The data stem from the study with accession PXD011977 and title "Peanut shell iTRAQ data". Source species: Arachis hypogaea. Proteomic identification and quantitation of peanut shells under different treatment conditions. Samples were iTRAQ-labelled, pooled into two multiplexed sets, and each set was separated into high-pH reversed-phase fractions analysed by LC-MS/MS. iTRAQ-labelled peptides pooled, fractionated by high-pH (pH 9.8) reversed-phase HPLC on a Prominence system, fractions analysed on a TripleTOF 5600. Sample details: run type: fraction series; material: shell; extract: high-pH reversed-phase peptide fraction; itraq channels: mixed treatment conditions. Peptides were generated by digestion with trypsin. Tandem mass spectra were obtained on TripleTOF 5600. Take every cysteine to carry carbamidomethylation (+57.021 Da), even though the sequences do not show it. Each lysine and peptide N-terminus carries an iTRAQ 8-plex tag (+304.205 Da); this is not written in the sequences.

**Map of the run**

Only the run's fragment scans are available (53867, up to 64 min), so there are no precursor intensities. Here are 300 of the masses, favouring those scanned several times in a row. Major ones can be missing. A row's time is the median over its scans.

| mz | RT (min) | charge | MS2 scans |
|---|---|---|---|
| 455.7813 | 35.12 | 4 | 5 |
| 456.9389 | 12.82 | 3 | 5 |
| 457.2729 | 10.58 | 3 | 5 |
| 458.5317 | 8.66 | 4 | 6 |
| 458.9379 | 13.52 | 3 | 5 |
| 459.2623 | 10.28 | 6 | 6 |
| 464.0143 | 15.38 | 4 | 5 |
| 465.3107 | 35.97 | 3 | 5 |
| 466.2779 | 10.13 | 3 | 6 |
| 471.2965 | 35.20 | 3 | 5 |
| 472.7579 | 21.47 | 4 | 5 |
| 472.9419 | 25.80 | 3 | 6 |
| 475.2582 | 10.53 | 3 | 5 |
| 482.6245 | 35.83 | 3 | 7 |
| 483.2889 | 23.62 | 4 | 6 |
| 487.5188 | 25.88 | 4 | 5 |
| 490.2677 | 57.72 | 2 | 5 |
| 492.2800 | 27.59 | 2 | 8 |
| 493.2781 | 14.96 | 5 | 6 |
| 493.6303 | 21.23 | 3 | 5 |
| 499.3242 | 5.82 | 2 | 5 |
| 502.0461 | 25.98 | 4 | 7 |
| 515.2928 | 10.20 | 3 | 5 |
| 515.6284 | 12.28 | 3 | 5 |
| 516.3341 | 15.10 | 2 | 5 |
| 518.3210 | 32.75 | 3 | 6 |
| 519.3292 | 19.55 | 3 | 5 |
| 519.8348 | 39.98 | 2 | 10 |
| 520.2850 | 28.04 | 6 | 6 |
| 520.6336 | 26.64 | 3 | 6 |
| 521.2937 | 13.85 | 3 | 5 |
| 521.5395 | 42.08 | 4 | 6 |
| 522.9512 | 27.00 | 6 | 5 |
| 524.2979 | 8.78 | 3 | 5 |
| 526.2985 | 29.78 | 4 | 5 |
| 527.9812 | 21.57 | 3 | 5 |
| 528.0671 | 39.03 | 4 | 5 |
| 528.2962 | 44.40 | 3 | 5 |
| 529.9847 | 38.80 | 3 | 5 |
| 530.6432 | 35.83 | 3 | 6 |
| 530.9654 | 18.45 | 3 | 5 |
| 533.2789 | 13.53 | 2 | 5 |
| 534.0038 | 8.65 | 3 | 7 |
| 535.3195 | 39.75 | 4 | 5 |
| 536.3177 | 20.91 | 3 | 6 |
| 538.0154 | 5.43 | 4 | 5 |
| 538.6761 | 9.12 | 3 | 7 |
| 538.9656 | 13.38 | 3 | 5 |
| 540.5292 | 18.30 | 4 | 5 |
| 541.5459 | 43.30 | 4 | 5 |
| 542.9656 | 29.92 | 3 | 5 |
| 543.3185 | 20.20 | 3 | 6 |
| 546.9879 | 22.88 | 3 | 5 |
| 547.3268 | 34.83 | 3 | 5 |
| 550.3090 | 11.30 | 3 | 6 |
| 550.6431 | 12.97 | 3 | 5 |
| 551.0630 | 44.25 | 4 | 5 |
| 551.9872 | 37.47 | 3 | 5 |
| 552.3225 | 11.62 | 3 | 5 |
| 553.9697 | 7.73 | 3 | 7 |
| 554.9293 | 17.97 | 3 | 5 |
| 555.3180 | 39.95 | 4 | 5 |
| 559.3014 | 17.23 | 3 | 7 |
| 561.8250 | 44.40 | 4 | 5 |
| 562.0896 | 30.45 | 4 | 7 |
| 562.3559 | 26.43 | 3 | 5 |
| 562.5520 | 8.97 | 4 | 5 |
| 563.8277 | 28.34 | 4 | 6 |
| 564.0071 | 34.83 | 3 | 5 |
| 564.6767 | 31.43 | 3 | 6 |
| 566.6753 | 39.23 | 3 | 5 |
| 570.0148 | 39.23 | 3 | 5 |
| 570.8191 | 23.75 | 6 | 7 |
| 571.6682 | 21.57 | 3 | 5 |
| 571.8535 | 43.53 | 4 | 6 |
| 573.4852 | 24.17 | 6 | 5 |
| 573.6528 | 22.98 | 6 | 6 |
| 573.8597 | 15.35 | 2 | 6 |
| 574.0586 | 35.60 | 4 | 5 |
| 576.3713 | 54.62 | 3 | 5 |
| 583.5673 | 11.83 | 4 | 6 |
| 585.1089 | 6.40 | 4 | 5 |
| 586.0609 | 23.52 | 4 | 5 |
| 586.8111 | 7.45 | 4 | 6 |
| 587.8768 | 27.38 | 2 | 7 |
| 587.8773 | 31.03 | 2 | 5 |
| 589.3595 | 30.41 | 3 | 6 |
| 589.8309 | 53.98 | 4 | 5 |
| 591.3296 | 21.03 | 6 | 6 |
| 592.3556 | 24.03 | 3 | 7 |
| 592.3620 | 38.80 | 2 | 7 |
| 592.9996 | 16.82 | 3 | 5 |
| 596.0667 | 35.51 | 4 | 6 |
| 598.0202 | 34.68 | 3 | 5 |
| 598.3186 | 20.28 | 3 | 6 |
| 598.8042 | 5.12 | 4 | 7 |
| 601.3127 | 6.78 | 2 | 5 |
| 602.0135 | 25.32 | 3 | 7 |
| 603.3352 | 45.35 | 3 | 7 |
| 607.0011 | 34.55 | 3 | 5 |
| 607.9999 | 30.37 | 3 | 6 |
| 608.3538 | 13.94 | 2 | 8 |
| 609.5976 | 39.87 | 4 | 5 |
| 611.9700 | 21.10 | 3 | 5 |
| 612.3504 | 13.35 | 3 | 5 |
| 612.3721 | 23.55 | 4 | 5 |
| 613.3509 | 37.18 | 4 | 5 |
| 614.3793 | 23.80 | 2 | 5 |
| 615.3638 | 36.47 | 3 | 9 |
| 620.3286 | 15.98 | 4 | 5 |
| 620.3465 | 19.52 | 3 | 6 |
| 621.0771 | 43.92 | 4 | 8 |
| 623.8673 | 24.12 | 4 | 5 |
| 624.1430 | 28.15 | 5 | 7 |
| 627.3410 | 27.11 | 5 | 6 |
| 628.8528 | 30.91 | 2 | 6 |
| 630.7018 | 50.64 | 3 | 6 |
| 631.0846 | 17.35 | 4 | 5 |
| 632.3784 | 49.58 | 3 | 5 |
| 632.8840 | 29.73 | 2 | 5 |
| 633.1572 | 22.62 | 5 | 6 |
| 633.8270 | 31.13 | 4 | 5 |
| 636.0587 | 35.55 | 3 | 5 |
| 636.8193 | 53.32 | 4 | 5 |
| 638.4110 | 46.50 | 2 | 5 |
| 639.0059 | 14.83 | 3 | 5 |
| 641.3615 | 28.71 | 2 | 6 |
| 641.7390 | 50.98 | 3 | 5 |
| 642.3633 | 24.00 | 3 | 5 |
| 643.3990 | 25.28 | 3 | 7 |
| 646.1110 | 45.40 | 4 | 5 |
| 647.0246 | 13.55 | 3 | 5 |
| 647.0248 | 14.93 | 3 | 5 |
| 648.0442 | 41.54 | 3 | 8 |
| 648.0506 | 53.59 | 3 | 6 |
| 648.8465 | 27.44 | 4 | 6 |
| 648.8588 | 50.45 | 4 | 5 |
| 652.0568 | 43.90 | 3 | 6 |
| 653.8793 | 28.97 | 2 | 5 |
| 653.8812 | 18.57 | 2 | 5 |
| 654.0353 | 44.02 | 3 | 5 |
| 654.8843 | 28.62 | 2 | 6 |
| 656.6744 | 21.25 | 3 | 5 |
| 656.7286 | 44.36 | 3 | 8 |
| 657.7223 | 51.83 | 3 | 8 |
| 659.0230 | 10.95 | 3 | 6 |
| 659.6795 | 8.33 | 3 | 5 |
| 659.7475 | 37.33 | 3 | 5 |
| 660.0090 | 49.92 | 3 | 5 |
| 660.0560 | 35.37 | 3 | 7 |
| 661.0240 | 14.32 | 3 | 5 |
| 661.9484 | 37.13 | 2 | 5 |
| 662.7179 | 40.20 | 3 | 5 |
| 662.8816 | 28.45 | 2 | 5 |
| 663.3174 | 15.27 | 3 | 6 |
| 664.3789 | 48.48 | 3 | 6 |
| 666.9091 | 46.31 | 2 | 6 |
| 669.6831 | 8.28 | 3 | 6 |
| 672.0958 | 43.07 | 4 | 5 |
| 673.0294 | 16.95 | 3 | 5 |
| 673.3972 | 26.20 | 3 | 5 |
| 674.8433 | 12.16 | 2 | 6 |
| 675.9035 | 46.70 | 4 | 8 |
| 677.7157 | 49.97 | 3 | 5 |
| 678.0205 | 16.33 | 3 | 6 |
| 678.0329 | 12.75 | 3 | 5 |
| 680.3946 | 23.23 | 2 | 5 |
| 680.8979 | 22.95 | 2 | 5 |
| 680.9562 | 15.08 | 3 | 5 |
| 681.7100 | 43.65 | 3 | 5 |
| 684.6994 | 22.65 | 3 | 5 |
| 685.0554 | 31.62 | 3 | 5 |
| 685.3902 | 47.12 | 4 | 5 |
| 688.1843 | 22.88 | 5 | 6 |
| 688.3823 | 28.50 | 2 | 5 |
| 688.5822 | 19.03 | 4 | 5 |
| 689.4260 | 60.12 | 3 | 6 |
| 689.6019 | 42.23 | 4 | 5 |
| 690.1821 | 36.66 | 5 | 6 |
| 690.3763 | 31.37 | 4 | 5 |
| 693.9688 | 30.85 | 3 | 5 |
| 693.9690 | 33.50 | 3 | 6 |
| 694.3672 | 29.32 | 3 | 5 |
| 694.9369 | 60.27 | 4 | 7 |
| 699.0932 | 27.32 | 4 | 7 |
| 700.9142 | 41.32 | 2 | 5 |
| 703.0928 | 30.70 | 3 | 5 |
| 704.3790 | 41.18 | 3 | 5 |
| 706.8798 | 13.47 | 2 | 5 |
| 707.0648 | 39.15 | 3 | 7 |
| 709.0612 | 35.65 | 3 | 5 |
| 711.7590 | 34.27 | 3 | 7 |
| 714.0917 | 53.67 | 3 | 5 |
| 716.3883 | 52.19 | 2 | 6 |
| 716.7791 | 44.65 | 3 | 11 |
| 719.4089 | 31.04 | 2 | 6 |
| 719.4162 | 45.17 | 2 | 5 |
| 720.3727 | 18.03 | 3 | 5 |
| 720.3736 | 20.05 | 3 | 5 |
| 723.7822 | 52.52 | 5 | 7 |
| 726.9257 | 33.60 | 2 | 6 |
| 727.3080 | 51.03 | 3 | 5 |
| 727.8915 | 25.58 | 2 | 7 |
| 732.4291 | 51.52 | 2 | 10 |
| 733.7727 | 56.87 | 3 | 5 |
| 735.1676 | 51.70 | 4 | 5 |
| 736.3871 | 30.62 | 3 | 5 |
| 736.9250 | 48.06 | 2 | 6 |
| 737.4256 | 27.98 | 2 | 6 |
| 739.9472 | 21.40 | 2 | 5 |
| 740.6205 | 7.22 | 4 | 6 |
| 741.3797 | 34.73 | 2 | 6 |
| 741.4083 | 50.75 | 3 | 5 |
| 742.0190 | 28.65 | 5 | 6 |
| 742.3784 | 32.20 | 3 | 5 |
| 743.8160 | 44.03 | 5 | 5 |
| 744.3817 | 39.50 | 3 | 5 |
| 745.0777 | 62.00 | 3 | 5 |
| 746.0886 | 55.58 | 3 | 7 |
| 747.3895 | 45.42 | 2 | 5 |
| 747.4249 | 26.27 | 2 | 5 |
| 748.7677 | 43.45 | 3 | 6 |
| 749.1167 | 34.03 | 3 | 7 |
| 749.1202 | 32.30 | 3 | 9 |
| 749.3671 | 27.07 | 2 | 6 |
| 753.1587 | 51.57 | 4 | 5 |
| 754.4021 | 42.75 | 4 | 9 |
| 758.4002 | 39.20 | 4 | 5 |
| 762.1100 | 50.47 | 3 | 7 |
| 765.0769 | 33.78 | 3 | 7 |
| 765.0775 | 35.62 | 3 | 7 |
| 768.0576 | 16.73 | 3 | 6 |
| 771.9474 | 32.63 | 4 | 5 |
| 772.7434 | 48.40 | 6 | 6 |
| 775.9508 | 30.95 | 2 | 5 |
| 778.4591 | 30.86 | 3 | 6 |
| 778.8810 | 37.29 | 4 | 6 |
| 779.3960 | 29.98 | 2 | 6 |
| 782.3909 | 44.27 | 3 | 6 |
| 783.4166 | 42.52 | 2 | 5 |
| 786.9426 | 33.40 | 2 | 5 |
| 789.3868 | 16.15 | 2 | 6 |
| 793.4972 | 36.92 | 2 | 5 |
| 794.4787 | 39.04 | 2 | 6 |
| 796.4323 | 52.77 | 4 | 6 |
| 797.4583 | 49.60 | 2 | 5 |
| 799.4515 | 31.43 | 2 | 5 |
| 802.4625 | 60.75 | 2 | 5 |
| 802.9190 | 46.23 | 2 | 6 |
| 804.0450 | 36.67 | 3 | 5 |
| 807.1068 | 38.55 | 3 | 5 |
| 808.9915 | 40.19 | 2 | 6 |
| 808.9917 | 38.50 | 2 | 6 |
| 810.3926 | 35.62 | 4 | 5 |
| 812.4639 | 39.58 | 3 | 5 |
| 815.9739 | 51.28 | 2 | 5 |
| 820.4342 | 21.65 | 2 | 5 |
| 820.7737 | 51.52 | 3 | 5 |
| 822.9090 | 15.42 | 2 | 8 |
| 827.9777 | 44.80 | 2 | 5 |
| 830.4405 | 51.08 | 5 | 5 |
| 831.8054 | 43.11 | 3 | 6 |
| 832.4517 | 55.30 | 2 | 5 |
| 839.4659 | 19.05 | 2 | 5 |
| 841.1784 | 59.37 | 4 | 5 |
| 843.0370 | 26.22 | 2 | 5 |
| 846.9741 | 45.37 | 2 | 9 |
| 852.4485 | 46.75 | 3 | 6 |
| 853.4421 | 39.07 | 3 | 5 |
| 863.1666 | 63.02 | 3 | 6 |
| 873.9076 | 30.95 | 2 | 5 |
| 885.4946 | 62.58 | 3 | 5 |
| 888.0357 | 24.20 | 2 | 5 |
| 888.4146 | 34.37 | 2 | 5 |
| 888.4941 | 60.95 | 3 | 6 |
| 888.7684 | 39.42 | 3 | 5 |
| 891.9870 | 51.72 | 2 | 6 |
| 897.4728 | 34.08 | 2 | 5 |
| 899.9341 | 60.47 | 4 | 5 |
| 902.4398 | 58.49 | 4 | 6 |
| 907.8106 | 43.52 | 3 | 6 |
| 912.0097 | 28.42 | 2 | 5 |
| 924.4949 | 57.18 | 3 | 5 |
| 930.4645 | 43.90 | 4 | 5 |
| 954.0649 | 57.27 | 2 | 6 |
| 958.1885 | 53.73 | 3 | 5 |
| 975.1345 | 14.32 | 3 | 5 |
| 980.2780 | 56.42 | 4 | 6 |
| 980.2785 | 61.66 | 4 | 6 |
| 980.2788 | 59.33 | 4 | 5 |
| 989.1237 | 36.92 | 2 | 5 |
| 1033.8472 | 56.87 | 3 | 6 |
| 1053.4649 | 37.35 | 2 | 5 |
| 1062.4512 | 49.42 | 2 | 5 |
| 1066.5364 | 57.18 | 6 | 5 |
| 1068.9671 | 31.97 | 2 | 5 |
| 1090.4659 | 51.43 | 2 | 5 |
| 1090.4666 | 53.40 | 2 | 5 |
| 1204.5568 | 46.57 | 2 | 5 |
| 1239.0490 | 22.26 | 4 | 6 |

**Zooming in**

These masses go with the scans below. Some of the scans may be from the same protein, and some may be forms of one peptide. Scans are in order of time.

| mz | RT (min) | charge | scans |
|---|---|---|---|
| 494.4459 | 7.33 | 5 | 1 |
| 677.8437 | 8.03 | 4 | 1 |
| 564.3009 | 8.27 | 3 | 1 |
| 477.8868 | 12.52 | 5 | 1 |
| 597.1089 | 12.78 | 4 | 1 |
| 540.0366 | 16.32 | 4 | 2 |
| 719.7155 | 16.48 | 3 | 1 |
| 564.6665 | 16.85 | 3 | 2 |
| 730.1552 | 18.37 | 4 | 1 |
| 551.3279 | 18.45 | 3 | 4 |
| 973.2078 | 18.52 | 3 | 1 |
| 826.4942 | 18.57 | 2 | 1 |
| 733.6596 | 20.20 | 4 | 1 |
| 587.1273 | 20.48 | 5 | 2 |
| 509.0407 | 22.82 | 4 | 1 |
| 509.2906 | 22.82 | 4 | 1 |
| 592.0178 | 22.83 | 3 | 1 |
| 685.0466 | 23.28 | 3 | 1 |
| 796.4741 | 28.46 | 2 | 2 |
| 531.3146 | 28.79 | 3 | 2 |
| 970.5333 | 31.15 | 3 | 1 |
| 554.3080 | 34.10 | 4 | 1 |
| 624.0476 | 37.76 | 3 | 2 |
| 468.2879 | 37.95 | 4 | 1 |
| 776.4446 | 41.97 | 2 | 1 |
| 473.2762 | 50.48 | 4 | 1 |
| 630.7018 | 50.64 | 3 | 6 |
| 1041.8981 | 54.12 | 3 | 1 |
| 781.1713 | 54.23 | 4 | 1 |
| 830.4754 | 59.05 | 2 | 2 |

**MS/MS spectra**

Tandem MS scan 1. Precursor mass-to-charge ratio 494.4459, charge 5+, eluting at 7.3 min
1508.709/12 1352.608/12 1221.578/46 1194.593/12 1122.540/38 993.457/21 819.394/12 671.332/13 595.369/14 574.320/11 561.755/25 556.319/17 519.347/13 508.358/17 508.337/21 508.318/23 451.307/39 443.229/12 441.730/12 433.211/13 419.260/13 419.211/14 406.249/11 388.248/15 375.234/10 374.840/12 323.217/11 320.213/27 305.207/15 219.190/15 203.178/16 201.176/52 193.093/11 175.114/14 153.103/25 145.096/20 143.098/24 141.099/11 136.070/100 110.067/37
Sequence: NHN(deam)GHQEVMVGYSDSGK
Assignment confidence: secure
Marked peaks: 374.840 (b7+++), 419.260 (b1), 433.211 (b5++), 451.307 (y1), 508.337 (y2), 556.319 (b2), 561.755 (b7++), 595.369 (y3), 671.332 (b3), 993.457 (b6), 1122.540 (b7), 1221.578 (b8), 1352.608 (b9), 1508.709 (b11)

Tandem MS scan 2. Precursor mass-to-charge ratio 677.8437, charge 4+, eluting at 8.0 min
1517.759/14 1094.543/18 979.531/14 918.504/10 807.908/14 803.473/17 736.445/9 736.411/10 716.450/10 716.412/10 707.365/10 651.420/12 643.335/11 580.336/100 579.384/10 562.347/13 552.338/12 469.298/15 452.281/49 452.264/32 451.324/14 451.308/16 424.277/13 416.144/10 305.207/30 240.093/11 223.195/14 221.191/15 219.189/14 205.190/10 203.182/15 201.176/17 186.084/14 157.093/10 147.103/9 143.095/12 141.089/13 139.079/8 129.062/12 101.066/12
Sequence: FQVGQDDPSQQQQDSHQK
Assignment confidence: secure
Marked peaks: 416.144 (int GQDD), 451.324 (y1), 452.281 (b1), 552.338 (a2), 562.347 (y2-NH3), 579.384 (y2), 580.336 (b2), 643.335 (y8-NH3++), 651.420 (a3), 707.365 (y9-NH3++), 803.473 (y4), 807.908 (y11++), 918.504 (y5), 979.531 (b6), 1094.543 (b7), 1517.759 (y10)

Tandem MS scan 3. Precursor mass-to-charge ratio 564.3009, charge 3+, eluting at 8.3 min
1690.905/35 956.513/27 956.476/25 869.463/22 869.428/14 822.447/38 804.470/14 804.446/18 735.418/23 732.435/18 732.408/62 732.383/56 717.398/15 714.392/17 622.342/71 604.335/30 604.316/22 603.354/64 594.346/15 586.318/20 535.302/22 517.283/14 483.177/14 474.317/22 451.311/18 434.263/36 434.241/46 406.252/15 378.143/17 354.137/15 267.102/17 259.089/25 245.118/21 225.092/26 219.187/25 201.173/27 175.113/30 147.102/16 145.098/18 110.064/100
Sequence: ETSISHEELVSR
Assignment confidence: secure
Marked peaks: 434.263 (b1), 517.283 (b2-H2O), 535.302 (b2), 586.318 (y5-NH3), 594.346 (a3), 603.354 (y5), 604.316 (b3-H2O), 622.342 (b3), 714.392 (y6-H2O), 717.398 (b4-H2O), 732.383 (y6), 735.418 (b4), 804.446 (b5-H2O), 822.447 (b5), 869.463 (y7), 956.476 (y8)

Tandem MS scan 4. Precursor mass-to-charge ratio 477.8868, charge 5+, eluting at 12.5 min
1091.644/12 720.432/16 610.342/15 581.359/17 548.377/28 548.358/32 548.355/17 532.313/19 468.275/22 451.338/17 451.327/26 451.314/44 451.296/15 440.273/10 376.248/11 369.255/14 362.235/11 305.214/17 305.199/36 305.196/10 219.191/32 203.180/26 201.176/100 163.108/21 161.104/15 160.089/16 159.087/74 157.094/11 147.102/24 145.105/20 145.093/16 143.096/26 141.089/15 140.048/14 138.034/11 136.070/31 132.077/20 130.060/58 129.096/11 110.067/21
Sequence: YLRPQEAGWKPK
Assignment confidence: probable
Marked peaks: 305.214 (whole tag), 440.273 (a1), 451.314 (y1), 468.275 (b1), 548.377 (y2), 581.359 (b2), 610.342 (b8++), 720.432 (b3-NH3)

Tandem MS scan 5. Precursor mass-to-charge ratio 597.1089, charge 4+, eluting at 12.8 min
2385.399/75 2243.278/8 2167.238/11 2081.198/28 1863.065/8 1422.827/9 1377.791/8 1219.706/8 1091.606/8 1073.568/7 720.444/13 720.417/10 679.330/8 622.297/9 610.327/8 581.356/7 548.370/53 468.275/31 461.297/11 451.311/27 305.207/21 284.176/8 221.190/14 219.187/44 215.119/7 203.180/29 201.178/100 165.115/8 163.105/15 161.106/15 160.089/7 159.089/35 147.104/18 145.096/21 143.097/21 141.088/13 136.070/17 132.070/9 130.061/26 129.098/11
The same neutral mass as scan 4, at another charge and at about the same time. Shared peaks include scan 4's b1, b2, b8++, y1 and y2.
Sequence: YLRPQEAGWKPK
Assignment confidence: probable
Marked peaks: 159.089 (imm(W)), 451.311 (y1), 468.275 (b1), 548.370 (y2), 581.356 (b2), 610.327 (b8++), 720.444 (b3-NH3), 1091.606 (b6), 2385.399 (precursor)

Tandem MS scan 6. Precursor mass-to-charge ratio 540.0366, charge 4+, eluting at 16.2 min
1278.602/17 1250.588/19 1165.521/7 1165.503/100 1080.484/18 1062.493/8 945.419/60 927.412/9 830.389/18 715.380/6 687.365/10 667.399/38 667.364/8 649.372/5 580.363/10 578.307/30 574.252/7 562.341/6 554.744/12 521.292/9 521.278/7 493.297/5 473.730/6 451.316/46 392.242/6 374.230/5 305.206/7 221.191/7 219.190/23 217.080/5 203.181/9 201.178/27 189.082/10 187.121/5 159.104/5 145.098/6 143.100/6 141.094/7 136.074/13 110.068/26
Sequence: SEGHDDYGLLVSEK
Assignment confidence: secure
Marked peaks: 136.074 (imm(Y)), 217.080 (int SE), 392.242 (b1), 451.316 (y1), 493.297 (a2), 521.292 (b2), 554.744 (b7++), 562.341 (y2-H2O), 574.252 (b8-H2O++), 578.307 (b3), 580.363 (y2), 649.372 (y3-H2O), 667.399 (y3), 715.380 (b4), 830.389 (b5), 927.412 (b6-H2O), 945.419 (b6), 1165.503 (b8), 1250.588 (a9), 1278.602 (b9)

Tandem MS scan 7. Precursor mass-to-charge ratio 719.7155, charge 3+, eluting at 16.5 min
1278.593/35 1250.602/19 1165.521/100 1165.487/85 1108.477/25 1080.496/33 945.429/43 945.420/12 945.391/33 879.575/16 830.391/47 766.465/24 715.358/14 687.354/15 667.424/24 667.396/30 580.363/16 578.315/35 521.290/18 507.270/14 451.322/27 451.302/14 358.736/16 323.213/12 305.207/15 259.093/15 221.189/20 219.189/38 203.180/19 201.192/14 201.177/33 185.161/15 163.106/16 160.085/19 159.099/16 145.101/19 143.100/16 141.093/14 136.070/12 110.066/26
The same neutral mass as scan 6, at another charge and at about the same time. Recurring here: scan 6's b3, b5, b6, b8, b9, y1, y2 and y3.
Sequence: SEGHDDYGLLVSEK
Assignment confidence: secure
Marked peaks: 451.322 (y1), 521.290 (b2), 578.315 (b3), 580.363 (y2), 667.396 (y3), 715.358 (b4), 766.465 (y4), 830.391 (b5), 945.420 (b6), 1080.496 (a7), 1108.477 (b7), 1165.521 (b8), 1250.602 (a9), 1278.593 (b9)

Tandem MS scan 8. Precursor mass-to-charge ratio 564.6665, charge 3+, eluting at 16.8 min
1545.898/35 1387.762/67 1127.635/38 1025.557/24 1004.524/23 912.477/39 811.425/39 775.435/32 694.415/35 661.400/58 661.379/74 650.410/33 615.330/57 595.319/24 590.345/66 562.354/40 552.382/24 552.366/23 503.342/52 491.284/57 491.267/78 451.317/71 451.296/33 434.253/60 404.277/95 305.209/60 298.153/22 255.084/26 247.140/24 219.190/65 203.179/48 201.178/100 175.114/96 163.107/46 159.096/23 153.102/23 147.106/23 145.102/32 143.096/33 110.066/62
Sequence: VVFLTGRPQSQR
Assignment confidence: probable
Marked peaks: 305.209 (whole tag), 404.277 (b1), 503.342 (b2), 595.319 (y10++), 650.410 (b3)

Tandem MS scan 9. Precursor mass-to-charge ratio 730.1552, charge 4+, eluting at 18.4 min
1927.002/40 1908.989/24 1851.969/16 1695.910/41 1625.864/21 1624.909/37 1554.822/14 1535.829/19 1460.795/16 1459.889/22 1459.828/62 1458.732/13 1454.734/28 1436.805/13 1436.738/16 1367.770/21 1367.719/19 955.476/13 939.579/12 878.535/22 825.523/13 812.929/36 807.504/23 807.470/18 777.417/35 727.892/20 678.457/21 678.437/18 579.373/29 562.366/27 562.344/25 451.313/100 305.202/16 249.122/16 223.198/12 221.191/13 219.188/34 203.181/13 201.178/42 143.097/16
Sequence: QKEEEDSVAASSGLADLQK
Assignment confidence: secure
Marked peaks: 451.313 (y1), 562.344 (y2-NH3), 579.373 (y2), 727.892 (b7++), 777.417 (b8++), 812.929 (b9++), 878.535 (y5), 955.476 (b13-NH3++), 1367.719 (b6), 1436.738 (b7-H2O), 1454.734 (b7), 1535.829 (b8-H2O), 1695.910 (b10), 1851.969 (b12-H2O), 1908.989 (b13-H2O), 1927.002 (b13)

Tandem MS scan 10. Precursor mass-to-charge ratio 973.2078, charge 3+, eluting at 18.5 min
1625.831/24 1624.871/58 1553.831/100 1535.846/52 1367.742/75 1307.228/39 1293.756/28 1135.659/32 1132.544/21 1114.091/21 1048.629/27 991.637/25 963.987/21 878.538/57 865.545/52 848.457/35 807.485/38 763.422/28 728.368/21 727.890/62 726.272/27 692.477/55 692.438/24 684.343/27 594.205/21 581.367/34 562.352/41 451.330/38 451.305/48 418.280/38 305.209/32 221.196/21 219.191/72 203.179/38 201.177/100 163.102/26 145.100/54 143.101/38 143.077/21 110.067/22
The same neutral mass as scan 9, in a different charge state and at about the same time. Recurring here: that scan's b6, b7++ and y5.
Sequence: QKEEEDSVAASSGLADLQK
Assignment confidence: secure
Marked peaks: 562.352 (y2-NH3), 727.890 (b7++), 807.485 (y4), 848.457 (b10++), 878.538 (y5), 963.987 (b13++), 1048.629 (y7), 1135.659 (y8), 1293.756 (y10), 1367.742 (b6), 1535.846 (b8-H2O), 1553.831 (b8), 1624.871 (b9)

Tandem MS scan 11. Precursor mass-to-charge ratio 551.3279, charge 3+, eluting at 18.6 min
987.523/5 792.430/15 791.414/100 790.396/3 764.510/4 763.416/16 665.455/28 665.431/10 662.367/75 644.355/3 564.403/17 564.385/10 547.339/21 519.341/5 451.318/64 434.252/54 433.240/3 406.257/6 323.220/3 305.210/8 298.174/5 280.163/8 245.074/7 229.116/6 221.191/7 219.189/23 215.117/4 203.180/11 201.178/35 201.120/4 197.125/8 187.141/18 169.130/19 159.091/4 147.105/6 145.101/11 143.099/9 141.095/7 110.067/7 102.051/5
Sequence: ELDEPVTLK
Assignment confidence: secure
Marked peaks: 298.174 (int PVT), 406.257 (a1), 434.252 (b1), 451.318 (y1), 519.341 (a2), 547.339 (b2), 564.403 (y2), 644.355 (b3-H2O), 662.367 (b3), 665.455 (y3), 763.416 (a4), 764.510 (y4), 791.414 (b4), 987.523 (b6)

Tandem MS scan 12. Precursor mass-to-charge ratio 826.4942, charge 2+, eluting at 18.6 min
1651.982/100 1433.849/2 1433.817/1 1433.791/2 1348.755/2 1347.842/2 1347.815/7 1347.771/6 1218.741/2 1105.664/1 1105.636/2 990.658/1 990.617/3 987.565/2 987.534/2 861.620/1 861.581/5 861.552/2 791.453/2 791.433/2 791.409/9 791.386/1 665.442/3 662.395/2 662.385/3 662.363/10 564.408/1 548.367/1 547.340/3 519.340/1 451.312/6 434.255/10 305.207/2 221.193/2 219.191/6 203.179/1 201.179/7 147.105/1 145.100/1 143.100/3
The same neutral mass as scan 11, in a different charge state and at about the same time. The peaks in common include that scan's b1, b2, b3, b4, b6, y1, y2 and y3.
Sequence: ELDEPVTLK
Assignment confidence: secure
Marked peaks: 434.255 (b1), 451.312 (y1), 519.340 (a2), 547.340 (b2), 564.408 (y2), 662.363 (b3), 665.442 (y3), 791.409 (b4), 861.581 (y5), 987.534 (b6), 990.617 (y6), 1105.636 (y7), 1218.741 (y8), 1651.982 (precursor)

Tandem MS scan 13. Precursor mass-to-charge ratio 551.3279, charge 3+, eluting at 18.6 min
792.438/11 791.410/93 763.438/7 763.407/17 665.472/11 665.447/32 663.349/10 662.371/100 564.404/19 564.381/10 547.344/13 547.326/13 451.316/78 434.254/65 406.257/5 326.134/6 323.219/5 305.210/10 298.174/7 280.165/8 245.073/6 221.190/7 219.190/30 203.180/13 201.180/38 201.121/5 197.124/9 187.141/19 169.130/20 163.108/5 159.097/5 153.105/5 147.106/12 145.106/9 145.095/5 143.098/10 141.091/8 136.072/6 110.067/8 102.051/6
Same precursor as scan 11 and at about the same time. Recurring here: scan 11's b1, b2, b3, b4, y1, y2 and y3.
Sequence: ELDEPVTLK
Assignment confidence: secure
Marked peaks: 406.257 (a1), 434.254 (b1), 451.316 (y1), 547.344 (b2), 564.404 (y2), 662.371 (b3), 665.447 (y3), 791.410 (b4)

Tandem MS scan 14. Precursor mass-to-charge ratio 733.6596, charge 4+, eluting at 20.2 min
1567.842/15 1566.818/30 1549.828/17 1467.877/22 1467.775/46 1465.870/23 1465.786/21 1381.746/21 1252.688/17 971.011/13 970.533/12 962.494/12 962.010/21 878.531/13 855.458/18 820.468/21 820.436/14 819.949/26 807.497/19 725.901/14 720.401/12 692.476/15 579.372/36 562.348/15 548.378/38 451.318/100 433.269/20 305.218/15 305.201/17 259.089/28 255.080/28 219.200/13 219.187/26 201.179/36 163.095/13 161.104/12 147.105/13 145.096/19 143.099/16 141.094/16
Sequence: QKEEEESVAASSGLADLQK
Assignment confidence: secure
Marked peaks: 433.269 (b1), 451.318 (y1), 562.348 (y2-NH3), 579.372 (y2), 807.497 (y4), 819.949 (b9++), 820.436 (int KEEE), 855.458 (b10++), 878.531 (y5), 962.010 (b13-H2O++), 962.494 (b13-NH3++), 971.011 (b13++), 1252.688 (b5), 1381.746 (b6), 1549.828 (b8-H2O), 1567.842 (b8)

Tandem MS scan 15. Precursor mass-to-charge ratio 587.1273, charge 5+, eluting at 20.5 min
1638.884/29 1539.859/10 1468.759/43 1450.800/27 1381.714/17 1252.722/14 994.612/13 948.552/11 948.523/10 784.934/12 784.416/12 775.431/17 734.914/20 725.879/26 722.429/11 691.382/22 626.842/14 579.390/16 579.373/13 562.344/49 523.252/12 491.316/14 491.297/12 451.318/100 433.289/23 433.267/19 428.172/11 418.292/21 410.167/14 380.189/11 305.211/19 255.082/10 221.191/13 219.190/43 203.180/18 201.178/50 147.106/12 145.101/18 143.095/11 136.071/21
Same neutral mass as scan 14, at another charge and at about the same time. Recurring here: that scan's b1, y1 and y2.
Sequence: QKEEEESVAASSGLADLQK
Assignment confidence: secure
Marked peaks: 305.211 (whole tag), 433.267 (b1), 433.289 (b2++), 451.318 (y1), 562.344 (y2-NH3), 579.373 (y2), 626.842 (b5++), 691.382 (b6++), 725.879 (b7-H2O++), 775.431 (b8-H2O++), 784.416 (b8++), 994.612 (b3), 1252.722 (b5), 1468.759 (b7), 1638.884 (b9)

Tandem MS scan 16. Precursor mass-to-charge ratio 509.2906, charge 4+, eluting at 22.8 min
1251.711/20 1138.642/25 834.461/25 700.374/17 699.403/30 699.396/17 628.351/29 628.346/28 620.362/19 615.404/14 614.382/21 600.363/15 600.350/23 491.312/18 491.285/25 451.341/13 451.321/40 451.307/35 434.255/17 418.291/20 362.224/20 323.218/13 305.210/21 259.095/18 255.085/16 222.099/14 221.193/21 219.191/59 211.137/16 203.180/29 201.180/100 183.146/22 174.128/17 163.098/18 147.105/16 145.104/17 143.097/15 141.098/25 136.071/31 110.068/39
Sequence: WHAPLIDN(deam)PAYK
Assignment confidence: outside chance
Runners-up: WHAPLIDNPAYK picked at isotope +1, outside chance
Either deamidation, or the instrument picked a heavier isotope.
Marked peaks (best match): 305.210 (whole tag), 451.321 (y1), 491.285 (b1), 600.350 (a2), 614.382 (y2), 628.351 (b2), 699.396 (b3)

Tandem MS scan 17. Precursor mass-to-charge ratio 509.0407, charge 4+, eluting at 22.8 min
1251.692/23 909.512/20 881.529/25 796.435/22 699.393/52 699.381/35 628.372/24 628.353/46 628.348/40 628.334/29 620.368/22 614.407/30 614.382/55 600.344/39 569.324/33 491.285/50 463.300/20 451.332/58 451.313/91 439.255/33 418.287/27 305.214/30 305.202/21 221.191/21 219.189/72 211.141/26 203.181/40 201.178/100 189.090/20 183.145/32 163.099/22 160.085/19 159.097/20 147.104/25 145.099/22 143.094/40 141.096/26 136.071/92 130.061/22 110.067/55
Sequence: WHAPLIDNPAYK
Assignment confidence: secure
Marked peaks: 305.214 (whole tag), 439.255 (int PLID), 451.313 (y1), 463.300 (a1), 491.285 (b1), 569.324 (b7++), 614.382 (y2), 628.353 (b2), 699.393 (b3), 796.435 (b4), 881.529 (a5), 909.512 (b5), 1251.692 (b8)

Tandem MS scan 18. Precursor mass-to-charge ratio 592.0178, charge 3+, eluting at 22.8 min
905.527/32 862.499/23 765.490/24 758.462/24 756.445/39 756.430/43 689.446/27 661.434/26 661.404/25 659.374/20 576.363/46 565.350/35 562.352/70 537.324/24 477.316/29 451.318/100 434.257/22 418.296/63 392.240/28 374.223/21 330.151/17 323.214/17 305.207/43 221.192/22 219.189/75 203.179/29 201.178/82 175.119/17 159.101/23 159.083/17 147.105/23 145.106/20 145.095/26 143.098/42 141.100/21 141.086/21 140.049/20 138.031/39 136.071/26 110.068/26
Sequence: SIGVSNFSINK
Assignment confidence: favoured
Marked peaks: 392.240 (b1), 451.318 (y1), 562.352 (b3), 565.350 (y2), 765.490 (y4), 862.499 (b6)

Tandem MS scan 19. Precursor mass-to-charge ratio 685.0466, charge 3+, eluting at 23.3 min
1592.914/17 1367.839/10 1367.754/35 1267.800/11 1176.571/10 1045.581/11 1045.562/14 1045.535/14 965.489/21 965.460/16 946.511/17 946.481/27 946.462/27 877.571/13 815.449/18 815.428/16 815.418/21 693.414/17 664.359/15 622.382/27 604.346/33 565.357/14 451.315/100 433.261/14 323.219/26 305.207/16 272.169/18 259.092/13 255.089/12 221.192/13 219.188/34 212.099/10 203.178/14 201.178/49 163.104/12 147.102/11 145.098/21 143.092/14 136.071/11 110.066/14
Sequence: QGNPNMVMALAGNK
Assignment confidence: secure
Marked peaks: 451.315 (y1), 565.357 (y2), 622.382 (y3), 693.414 (y4), 815.428 (b5), 946.481 (b6), 1045.535 (b7), 1176.571 (b8)

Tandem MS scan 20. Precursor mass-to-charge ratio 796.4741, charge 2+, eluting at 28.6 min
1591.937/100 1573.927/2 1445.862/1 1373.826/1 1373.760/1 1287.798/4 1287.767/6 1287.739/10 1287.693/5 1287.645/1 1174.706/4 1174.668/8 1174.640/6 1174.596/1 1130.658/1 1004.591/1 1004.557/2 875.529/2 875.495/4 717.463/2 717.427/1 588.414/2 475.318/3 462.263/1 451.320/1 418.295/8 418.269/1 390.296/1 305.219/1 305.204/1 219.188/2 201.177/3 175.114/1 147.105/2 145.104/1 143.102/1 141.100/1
Sequence: LGLEGASVVISSR
Assignment confidence: probable
Marked peaks: 390.296 (a1), 418.295 (b1), 462.263 (y4), 475.318 (b2), 875.495 (y9), 1130.658 (b9), 1174.640 (y12), 1591.937 (precursor)

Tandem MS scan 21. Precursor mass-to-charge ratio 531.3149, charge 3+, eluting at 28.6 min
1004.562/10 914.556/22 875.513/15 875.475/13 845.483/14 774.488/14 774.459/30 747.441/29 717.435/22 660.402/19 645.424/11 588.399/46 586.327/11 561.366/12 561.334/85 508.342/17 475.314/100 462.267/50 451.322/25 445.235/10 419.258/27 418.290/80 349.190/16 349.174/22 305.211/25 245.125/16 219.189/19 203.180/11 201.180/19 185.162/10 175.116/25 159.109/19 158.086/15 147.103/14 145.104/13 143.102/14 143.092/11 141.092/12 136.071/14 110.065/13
Same neutral mass as scan 20, in a different charge state and at about the same time. Shared peaks include scan 20's b1, b2, y4 and y9.
Sequence: LGLEGASVVISSR
Assignment confidence: secure
Marked peaks: 175.116 (y1), 245.125 (y2-NH3), 305.211 (whole tag), 349.190 (y3), 418.290 (b1), 445.235 (y4-NH3), 462.267 (y4), 475.314 (b2), 561.334 (y5), 588.399 (b3), 660.402 (y6), 717.435 (b4), 747.441 (y7), 774.459 (b5), 845.483 (b6), 875.475 (y9)

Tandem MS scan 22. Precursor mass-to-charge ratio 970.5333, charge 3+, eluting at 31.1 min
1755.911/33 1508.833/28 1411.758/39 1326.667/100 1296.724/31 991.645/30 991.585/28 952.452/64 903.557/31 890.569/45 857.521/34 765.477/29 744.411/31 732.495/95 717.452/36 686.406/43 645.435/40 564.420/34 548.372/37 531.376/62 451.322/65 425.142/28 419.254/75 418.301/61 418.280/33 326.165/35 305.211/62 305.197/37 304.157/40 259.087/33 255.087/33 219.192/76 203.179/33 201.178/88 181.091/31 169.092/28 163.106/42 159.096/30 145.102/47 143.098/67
Sequence: ILWANHGDDISTQYTGTPALK
Assignment confidence: probable
Marked peaks: 418.301 (b1), 425.142 (int HGDD), 451.322 (y1), 531.376 (b2), 717.452 (b3), 732.495 (y4), 890.569 (y6), 1326.667 (b9), 1755.911 (b13)

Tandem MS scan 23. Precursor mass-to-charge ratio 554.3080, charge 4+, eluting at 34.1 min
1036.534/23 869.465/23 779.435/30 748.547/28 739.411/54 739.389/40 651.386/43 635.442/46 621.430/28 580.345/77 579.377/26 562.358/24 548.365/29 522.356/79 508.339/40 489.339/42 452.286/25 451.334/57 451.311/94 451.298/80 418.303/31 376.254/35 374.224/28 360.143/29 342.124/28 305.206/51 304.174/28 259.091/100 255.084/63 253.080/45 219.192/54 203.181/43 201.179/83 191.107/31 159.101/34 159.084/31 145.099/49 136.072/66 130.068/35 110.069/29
Sequence: FQAQADAVNLICGAK
Assignment confidence: secure
Marked peaks: 451.311 (y1), 452.286 (b1), 522.356 (y2), 562.358 (y3-NH3), 579.377 (y3), 580.345 (b2), 651.386 (b3), 739.411 (y4), 779.435 (b4), 1036.534 (b7)

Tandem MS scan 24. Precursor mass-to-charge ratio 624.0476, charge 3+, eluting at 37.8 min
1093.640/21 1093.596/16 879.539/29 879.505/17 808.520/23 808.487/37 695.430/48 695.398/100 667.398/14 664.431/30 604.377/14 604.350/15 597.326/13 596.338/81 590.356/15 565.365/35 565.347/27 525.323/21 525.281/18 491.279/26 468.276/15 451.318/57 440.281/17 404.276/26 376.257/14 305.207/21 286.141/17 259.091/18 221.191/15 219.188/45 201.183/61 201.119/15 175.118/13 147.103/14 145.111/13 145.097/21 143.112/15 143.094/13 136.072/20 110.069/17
Sequence: YGAVLAVDLVNK
Assignment confidence: secure
Marked peaks: 286.141 (int AVD), 440.281 (a1), 451.318 (y1), 468.276 (b1), 565.365 (y2), 596.338 (b3), 664.431 (y3), 695.398 (b4), 808.487 (b5), 879.539 (b6), 1093.640 (b8)

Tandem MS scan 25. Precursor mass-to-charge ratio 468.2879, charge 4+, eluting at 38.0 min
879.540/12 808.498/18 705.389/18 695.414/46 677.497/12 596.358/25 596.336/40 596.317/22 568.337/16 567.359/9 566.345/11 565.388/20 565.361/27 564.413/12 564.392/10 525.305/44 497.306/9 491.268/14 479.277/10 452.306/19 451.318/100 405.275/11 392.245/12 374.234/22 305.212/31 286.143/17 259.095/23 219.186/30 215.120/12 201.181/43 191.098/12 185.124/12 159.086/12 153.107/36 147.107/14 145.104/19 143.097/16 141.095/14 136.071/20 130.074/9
Same neutral mass as scan 24, in a different charge state and at about the same time. Recurring here: scan 24's b3, b4, b5, b6, y1 and y2.
Sequence: YGAVLAVDLVNK
Assignment confidence: secure
Marked peaks: 286.143 (int AVD), 451.318 (y1), 497.306 (a2), 525.305 (b2), 565.361 (y2), 568.337 (a3), 596.336 (b3), 695.414 (b4), 808.498 (b5), 879.540 (b6)

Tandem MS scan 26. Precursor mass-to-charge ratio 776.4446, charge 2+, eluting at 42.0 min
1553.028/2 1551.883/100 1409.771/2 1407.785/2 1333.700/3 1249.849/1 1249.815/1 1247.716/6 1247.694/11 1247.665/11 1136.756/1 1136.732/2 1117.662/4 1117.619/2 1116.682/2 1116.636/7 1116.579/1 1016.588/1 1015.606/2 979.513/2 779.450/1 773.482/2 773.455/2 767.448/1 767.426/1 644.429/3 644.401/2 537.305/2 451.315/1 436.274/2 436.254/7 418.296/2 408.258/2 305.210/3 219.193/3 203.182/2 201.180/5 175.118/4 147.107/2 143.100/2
Sequence: MTLEEALTLAR
Assignment confidence: probable
Marked peaks: 175.118 (y1), 408.258 (a1), 436.254 (b1), 537.305 (b2), 644.401 (y6), 767.426 (precursor-H2O++), 773.455 (y7), 979.513 (b6), 1116.636 (y10), 1551.883 (precursor)

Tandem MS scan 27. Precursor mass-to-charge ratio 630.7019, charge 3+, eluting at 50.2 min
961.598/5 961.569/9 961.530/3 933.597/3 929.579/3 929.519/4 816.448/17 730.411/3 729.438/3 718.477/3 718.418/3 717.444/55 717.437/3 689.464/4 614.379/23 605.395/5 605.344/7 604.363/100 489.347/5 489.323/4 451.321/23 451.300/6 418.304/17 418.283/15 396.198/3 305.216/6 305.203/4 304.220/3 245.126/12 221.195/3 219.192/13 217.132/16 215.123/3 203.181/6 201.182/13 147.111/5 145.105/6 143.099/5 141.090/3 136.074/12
Sequence: IADIPFLSDYK
Assignment confidence: secure
Marked peaks: 136.074 (imm(Y)), 305.216 (whole tag), 418.304 (b1), 451.321 (y1), 604.363 (b3), 614.379 (y2), 717.444 (b4), 816.448 (y4), 929.519 (y5), 961.569 (b6)

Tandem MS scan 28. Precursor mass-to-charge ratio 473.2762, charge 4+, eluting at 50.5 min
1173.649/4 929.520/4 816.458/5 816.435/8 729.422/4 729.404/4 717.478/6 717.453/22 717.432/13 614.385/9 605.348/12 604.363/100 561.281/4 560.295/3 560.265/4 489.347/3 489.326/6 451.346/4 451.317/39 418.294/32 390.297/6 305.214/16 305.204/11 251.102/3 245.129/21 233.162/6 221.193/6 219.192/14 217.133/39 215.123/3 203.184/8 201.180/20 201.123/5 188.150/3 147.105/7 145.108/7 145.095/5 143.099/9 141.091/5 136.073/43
The same neutral mass as scan 27, at another charge and at about the same time. Recurring here: scan 27's b1, b3, b4, y1, y2, y4 and y5.
Sequence: IADIPFLSDYK
Assignment confidence: secure
Marked peaks: 201.123 (int LS), 217.133 (int PF-CO), 245.129 (int PF), 305.214 (whole tag), 390.297 (a1), 418.294 (b1), 451.317 (y1), 489.326 (b2), 604.363 (b3), 614.385 (y2), 717.453 (b4), 729.404 (y3), 816.435 (y4), 929.520 (y5), 1173.649 (y7)

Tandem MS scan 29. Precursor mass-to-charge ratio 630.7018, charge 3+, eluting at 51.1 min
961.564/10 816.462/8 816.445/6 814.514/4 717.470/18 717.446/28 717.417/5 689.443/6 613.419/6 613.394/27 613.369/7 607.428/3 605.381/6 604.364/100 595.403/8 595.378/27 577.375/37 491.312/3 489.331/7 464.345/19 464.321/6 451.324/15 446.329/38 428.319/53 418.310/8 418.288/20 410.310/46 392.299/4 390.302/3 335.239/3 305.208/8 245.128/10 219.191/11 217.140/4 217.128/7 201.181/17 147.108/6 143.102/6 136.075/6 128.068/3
The same precursor as scan 27. Recurring here: scan 27's b3, b4, b6, y1 and y4.
Sequence: IADIPFLSDYK
Assignment confidence: secure
Marked peaks: 136.075 (imm(Y)), 390.302 (a1), 451.324 (y1), 489.331 (b2), 604.364 (b3), 717.446 (b4), 816.445 (y4), 961.564 (b6)

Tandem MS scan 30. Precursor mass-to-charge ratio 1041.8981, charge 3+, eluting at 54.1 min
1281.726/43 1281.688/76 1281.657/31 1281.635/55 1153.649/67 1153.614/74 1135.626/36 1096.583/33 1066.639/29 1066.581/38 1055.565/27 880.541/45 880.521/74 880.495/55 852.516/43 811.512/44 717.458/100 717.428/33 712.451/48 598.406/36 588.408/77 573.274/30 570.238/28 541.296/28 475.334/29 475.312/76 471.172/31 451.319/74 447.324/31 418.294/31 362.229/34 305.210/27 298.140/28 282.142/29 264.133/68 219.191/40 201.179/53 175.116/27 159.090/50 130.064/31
Sequence: GIIEYWSPTTLQFPEDEVNFK picked at isotope +2
Assignment confidence: probable
Marked peaks: 159.090 (imm(W)), 305.210 (whole tag), 362.229 (b1), 447.324 (a2), 451.319 (y1), 471.172 (int PEDE), 475.312 (b2), 541.296 (int PTTLQ), 570.238 (int PEDEV), 588.408 (b3), 717.458 (b4), 811.512 (y4), 852.516 (a5), 880.521 (b5), 1055.565 (y6), 1066.581 (b6), 1135.626 (b7-H2O), 1153.614 (b7), 1281.657 (y8)

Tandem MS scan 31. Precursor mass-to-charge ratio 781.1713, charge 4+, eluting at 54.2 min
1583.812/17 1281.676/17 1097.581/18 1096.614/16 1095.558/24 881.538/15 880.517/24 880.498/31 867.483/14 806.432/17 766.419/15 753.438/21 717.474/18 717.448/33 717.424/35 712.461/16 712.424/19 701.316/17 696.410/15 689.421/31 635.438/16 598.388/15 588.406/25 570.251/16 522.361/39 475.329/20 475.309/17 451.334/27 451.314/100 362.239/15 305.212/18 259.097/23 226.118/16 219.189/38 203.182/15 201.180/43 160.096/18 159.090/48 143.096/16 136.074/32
Sequence: GIIEYWSPTTLQFPEDEVNFK
Assignment confidence: probable
Marked peaks: 136.074 (imm(Y)), 159.090 (imm(W)), 305.212 (whole tag), 362.239 (b1), 451.314 (y1), 475.309 (b2), 588.406 (b3), 598.388 (y2), 712.424 (y3), 717.448 (b4), 880.517 (b5), 1281.676 (y8)

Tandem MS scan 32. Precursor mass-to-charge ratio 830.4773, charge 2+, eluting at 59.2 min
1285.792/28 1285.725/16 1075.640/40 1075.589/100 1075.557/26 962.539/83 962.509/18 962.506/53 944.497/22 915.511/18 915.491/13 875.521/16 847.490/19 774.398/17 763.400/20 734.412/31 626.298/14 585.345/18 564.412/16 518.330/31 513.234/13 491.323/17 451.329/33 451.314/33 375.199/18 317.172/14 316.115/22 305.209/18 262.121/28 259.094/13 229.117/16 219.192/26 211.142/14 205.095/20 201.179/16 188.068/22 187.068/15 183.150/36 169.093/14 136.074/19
Sequence: SVNELDLPILGW
Assignment confidence: secure
Marked peaks: 205.095 (y1), 262.121 (y2), 375.199 (y3), 585.345 (y5), 734.412 (b4), 847.490 (b5), 944.497 (b6-H2O), 962.509 (b6), 1075.589 (b7), 1285.725 (b9)

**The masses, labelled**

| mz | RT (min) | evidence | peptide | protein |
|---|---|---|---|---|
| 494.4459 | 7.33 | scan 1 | NHN(deam)GHQEVMVGYSDSGK | phosphoenolpyruvate carboxylase (A0A445BCL2) |
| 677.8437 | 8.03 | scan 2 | FQVGQDDPSQQQQDSHQK | Iso-Ara h3 (Q0GM57) |
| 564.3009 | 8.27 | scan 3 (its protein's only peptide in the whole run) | ETSISHEELVSR | Ubiquitin thioesterase (A0A445BB38) (rests on one peptide) |
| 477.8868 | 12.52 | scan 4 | YLRPQEAGWKPK | Calnexin homolog (A0A445DT61) |
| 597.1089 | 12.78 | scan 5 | YLRPQEAGWKPK | Calnexin homolog (A0A445DT61) |
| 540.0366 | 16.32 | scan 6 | SEGHDDYGLLVSEK | Calnexin homolog (A0A445DT61) |
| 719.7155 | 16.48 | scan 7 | SEGHDDYGLLVSEK | Calnexin homolog (A0A445DT61) |
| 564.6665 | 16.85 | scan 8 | VVFLTGRPQSQR | Stem 28 kDa glycoprotein (A0A444XCQ6) |
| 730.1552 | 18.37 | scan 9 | QKEEEDSVAASSGLADLQK | Calnexin homolog (A0A445DT61) |
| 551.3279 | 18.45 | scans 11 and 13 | ELDEPVTLK | Calnexin homolog (A0A445DT61) |
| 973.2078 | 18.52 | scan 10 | QKEEEDSVAASSGLADLQK | Calnexin homolog (A0A445DT61) |
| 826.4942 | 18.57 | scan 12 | ELDEPVTLK | Calnexin homolog (A0A445DT61) |
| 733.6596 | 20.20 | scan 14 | QKEEEESVAASSGLADLQK | a variant or close relative of Calnexin homolog (A0A445DT61) |
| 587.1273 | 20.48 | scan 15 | QKEEEESVAASSGLADLQK | a variant or close relative of Calnexin homolog (A0A445DT61) |
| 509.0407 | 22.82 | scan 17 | WHAPLIDNPAYK | Calnexin homolog (A0A445DT61) |
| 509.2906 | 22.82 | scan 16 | WHAPLIDN(deam)PAYK (only a guess) | Calnexin homolog (A0A445DT61), if the peptide is right |
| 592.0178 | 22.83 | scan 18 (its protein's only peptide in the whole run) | SIGVSNFSINK (uncertain) | NADP-dependent oxidoreductase domain-containing protein (A0A444YFV7), if the peptide is right (rests on one peptide) |
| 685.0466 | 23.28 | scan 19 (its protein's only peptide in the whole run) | QGNPNMVMALAGNK | Ras-related protein RHN1 (A0A445C6P6) (rests on one peptide) |
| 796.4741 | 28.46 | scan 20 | LGLEGASVVISSR | Tropinone reductase-like 3 (A0A445AY07) |
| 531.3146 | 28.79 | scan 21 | LGLEGASVVISSR | Tropinone reductase-like 3 (A0A445AY07) |
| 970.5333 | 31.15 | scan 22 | ILWANHGDDISTQYTGTPALK | SAC domain-containing protein (A0A444WUZ4) |
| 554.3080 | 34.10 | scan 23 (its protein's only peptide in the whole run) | FQAQADAVNLICGAK | 26S proteasome non-ATPase regulatory subunit 4 homolog (A0A445EUE2) (rests on one peptide) |
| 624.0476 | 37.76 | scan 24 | YGAVLAVDLVNK | SAC domain-containing protein (A0A444WUZ4) |
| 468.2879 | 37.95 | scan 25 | YGAVLAVDLVNK | SAC domain-containing protein (A0A444WUZ4) |
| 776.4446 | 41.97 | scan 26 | MTLEEALTLAR | phosphoenolpyruvate carboxylase (A0A445BCL2) |
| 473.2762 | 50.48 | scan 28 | IADIPFLSDYK | Calnexin homolog (A0A445DT61) |
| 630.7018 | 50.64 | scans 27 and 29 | IADIPFLSDYK | Calnexin homolog (A0A445DT61) |
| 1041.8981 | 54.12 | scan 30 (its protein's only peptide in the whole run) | GIIEYWSPTTLQFPEDEVNFK picked at isotope +2 | peptidylprolyl isomerase (A0A445EUW6) (rests on one peptide) |
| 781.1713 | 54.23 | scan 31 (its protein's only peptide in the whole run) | GIIEYWSPTTLQFPEDEVNFK | peptidylprolyl isomerase (A0A445EUW6) (rests on one peptide) |
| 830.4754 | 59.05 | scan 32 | SVNELDLPILGW | Iso-Ara h3 (Q0GM57) |

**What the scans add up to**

- Scans 1 and 26: 2 peptides of phosphoenolpyruvate carboxylase (Ahy_A09g041379, A0A445BCL2). These scans cover residues 140-150 and 747-763 of its 1096 residues.
- Scans 2 and 32: 2 peptides of Iso-Ara h3 (Q0GM57). These scans cover residues 131-148 and 359-370 of its 512 residues.
- Scans 4, 5, 6, 7, 9, 10, 11, 12, 13, 14, 15, 17, 27, 28 and 29: 7 peptides of Calnexin homolog (Ahy_A03g012339, A0A445DT61) or of its close relatives. Scan 16 may belong here too.
- Scans 22, 24 and 25: 2 peptides of SAC domain-containing protein (Ahy_Scaffold1g107201, A0A444WUZ4). These scans cover residues 306-317 and 443-463 of its 595 residues.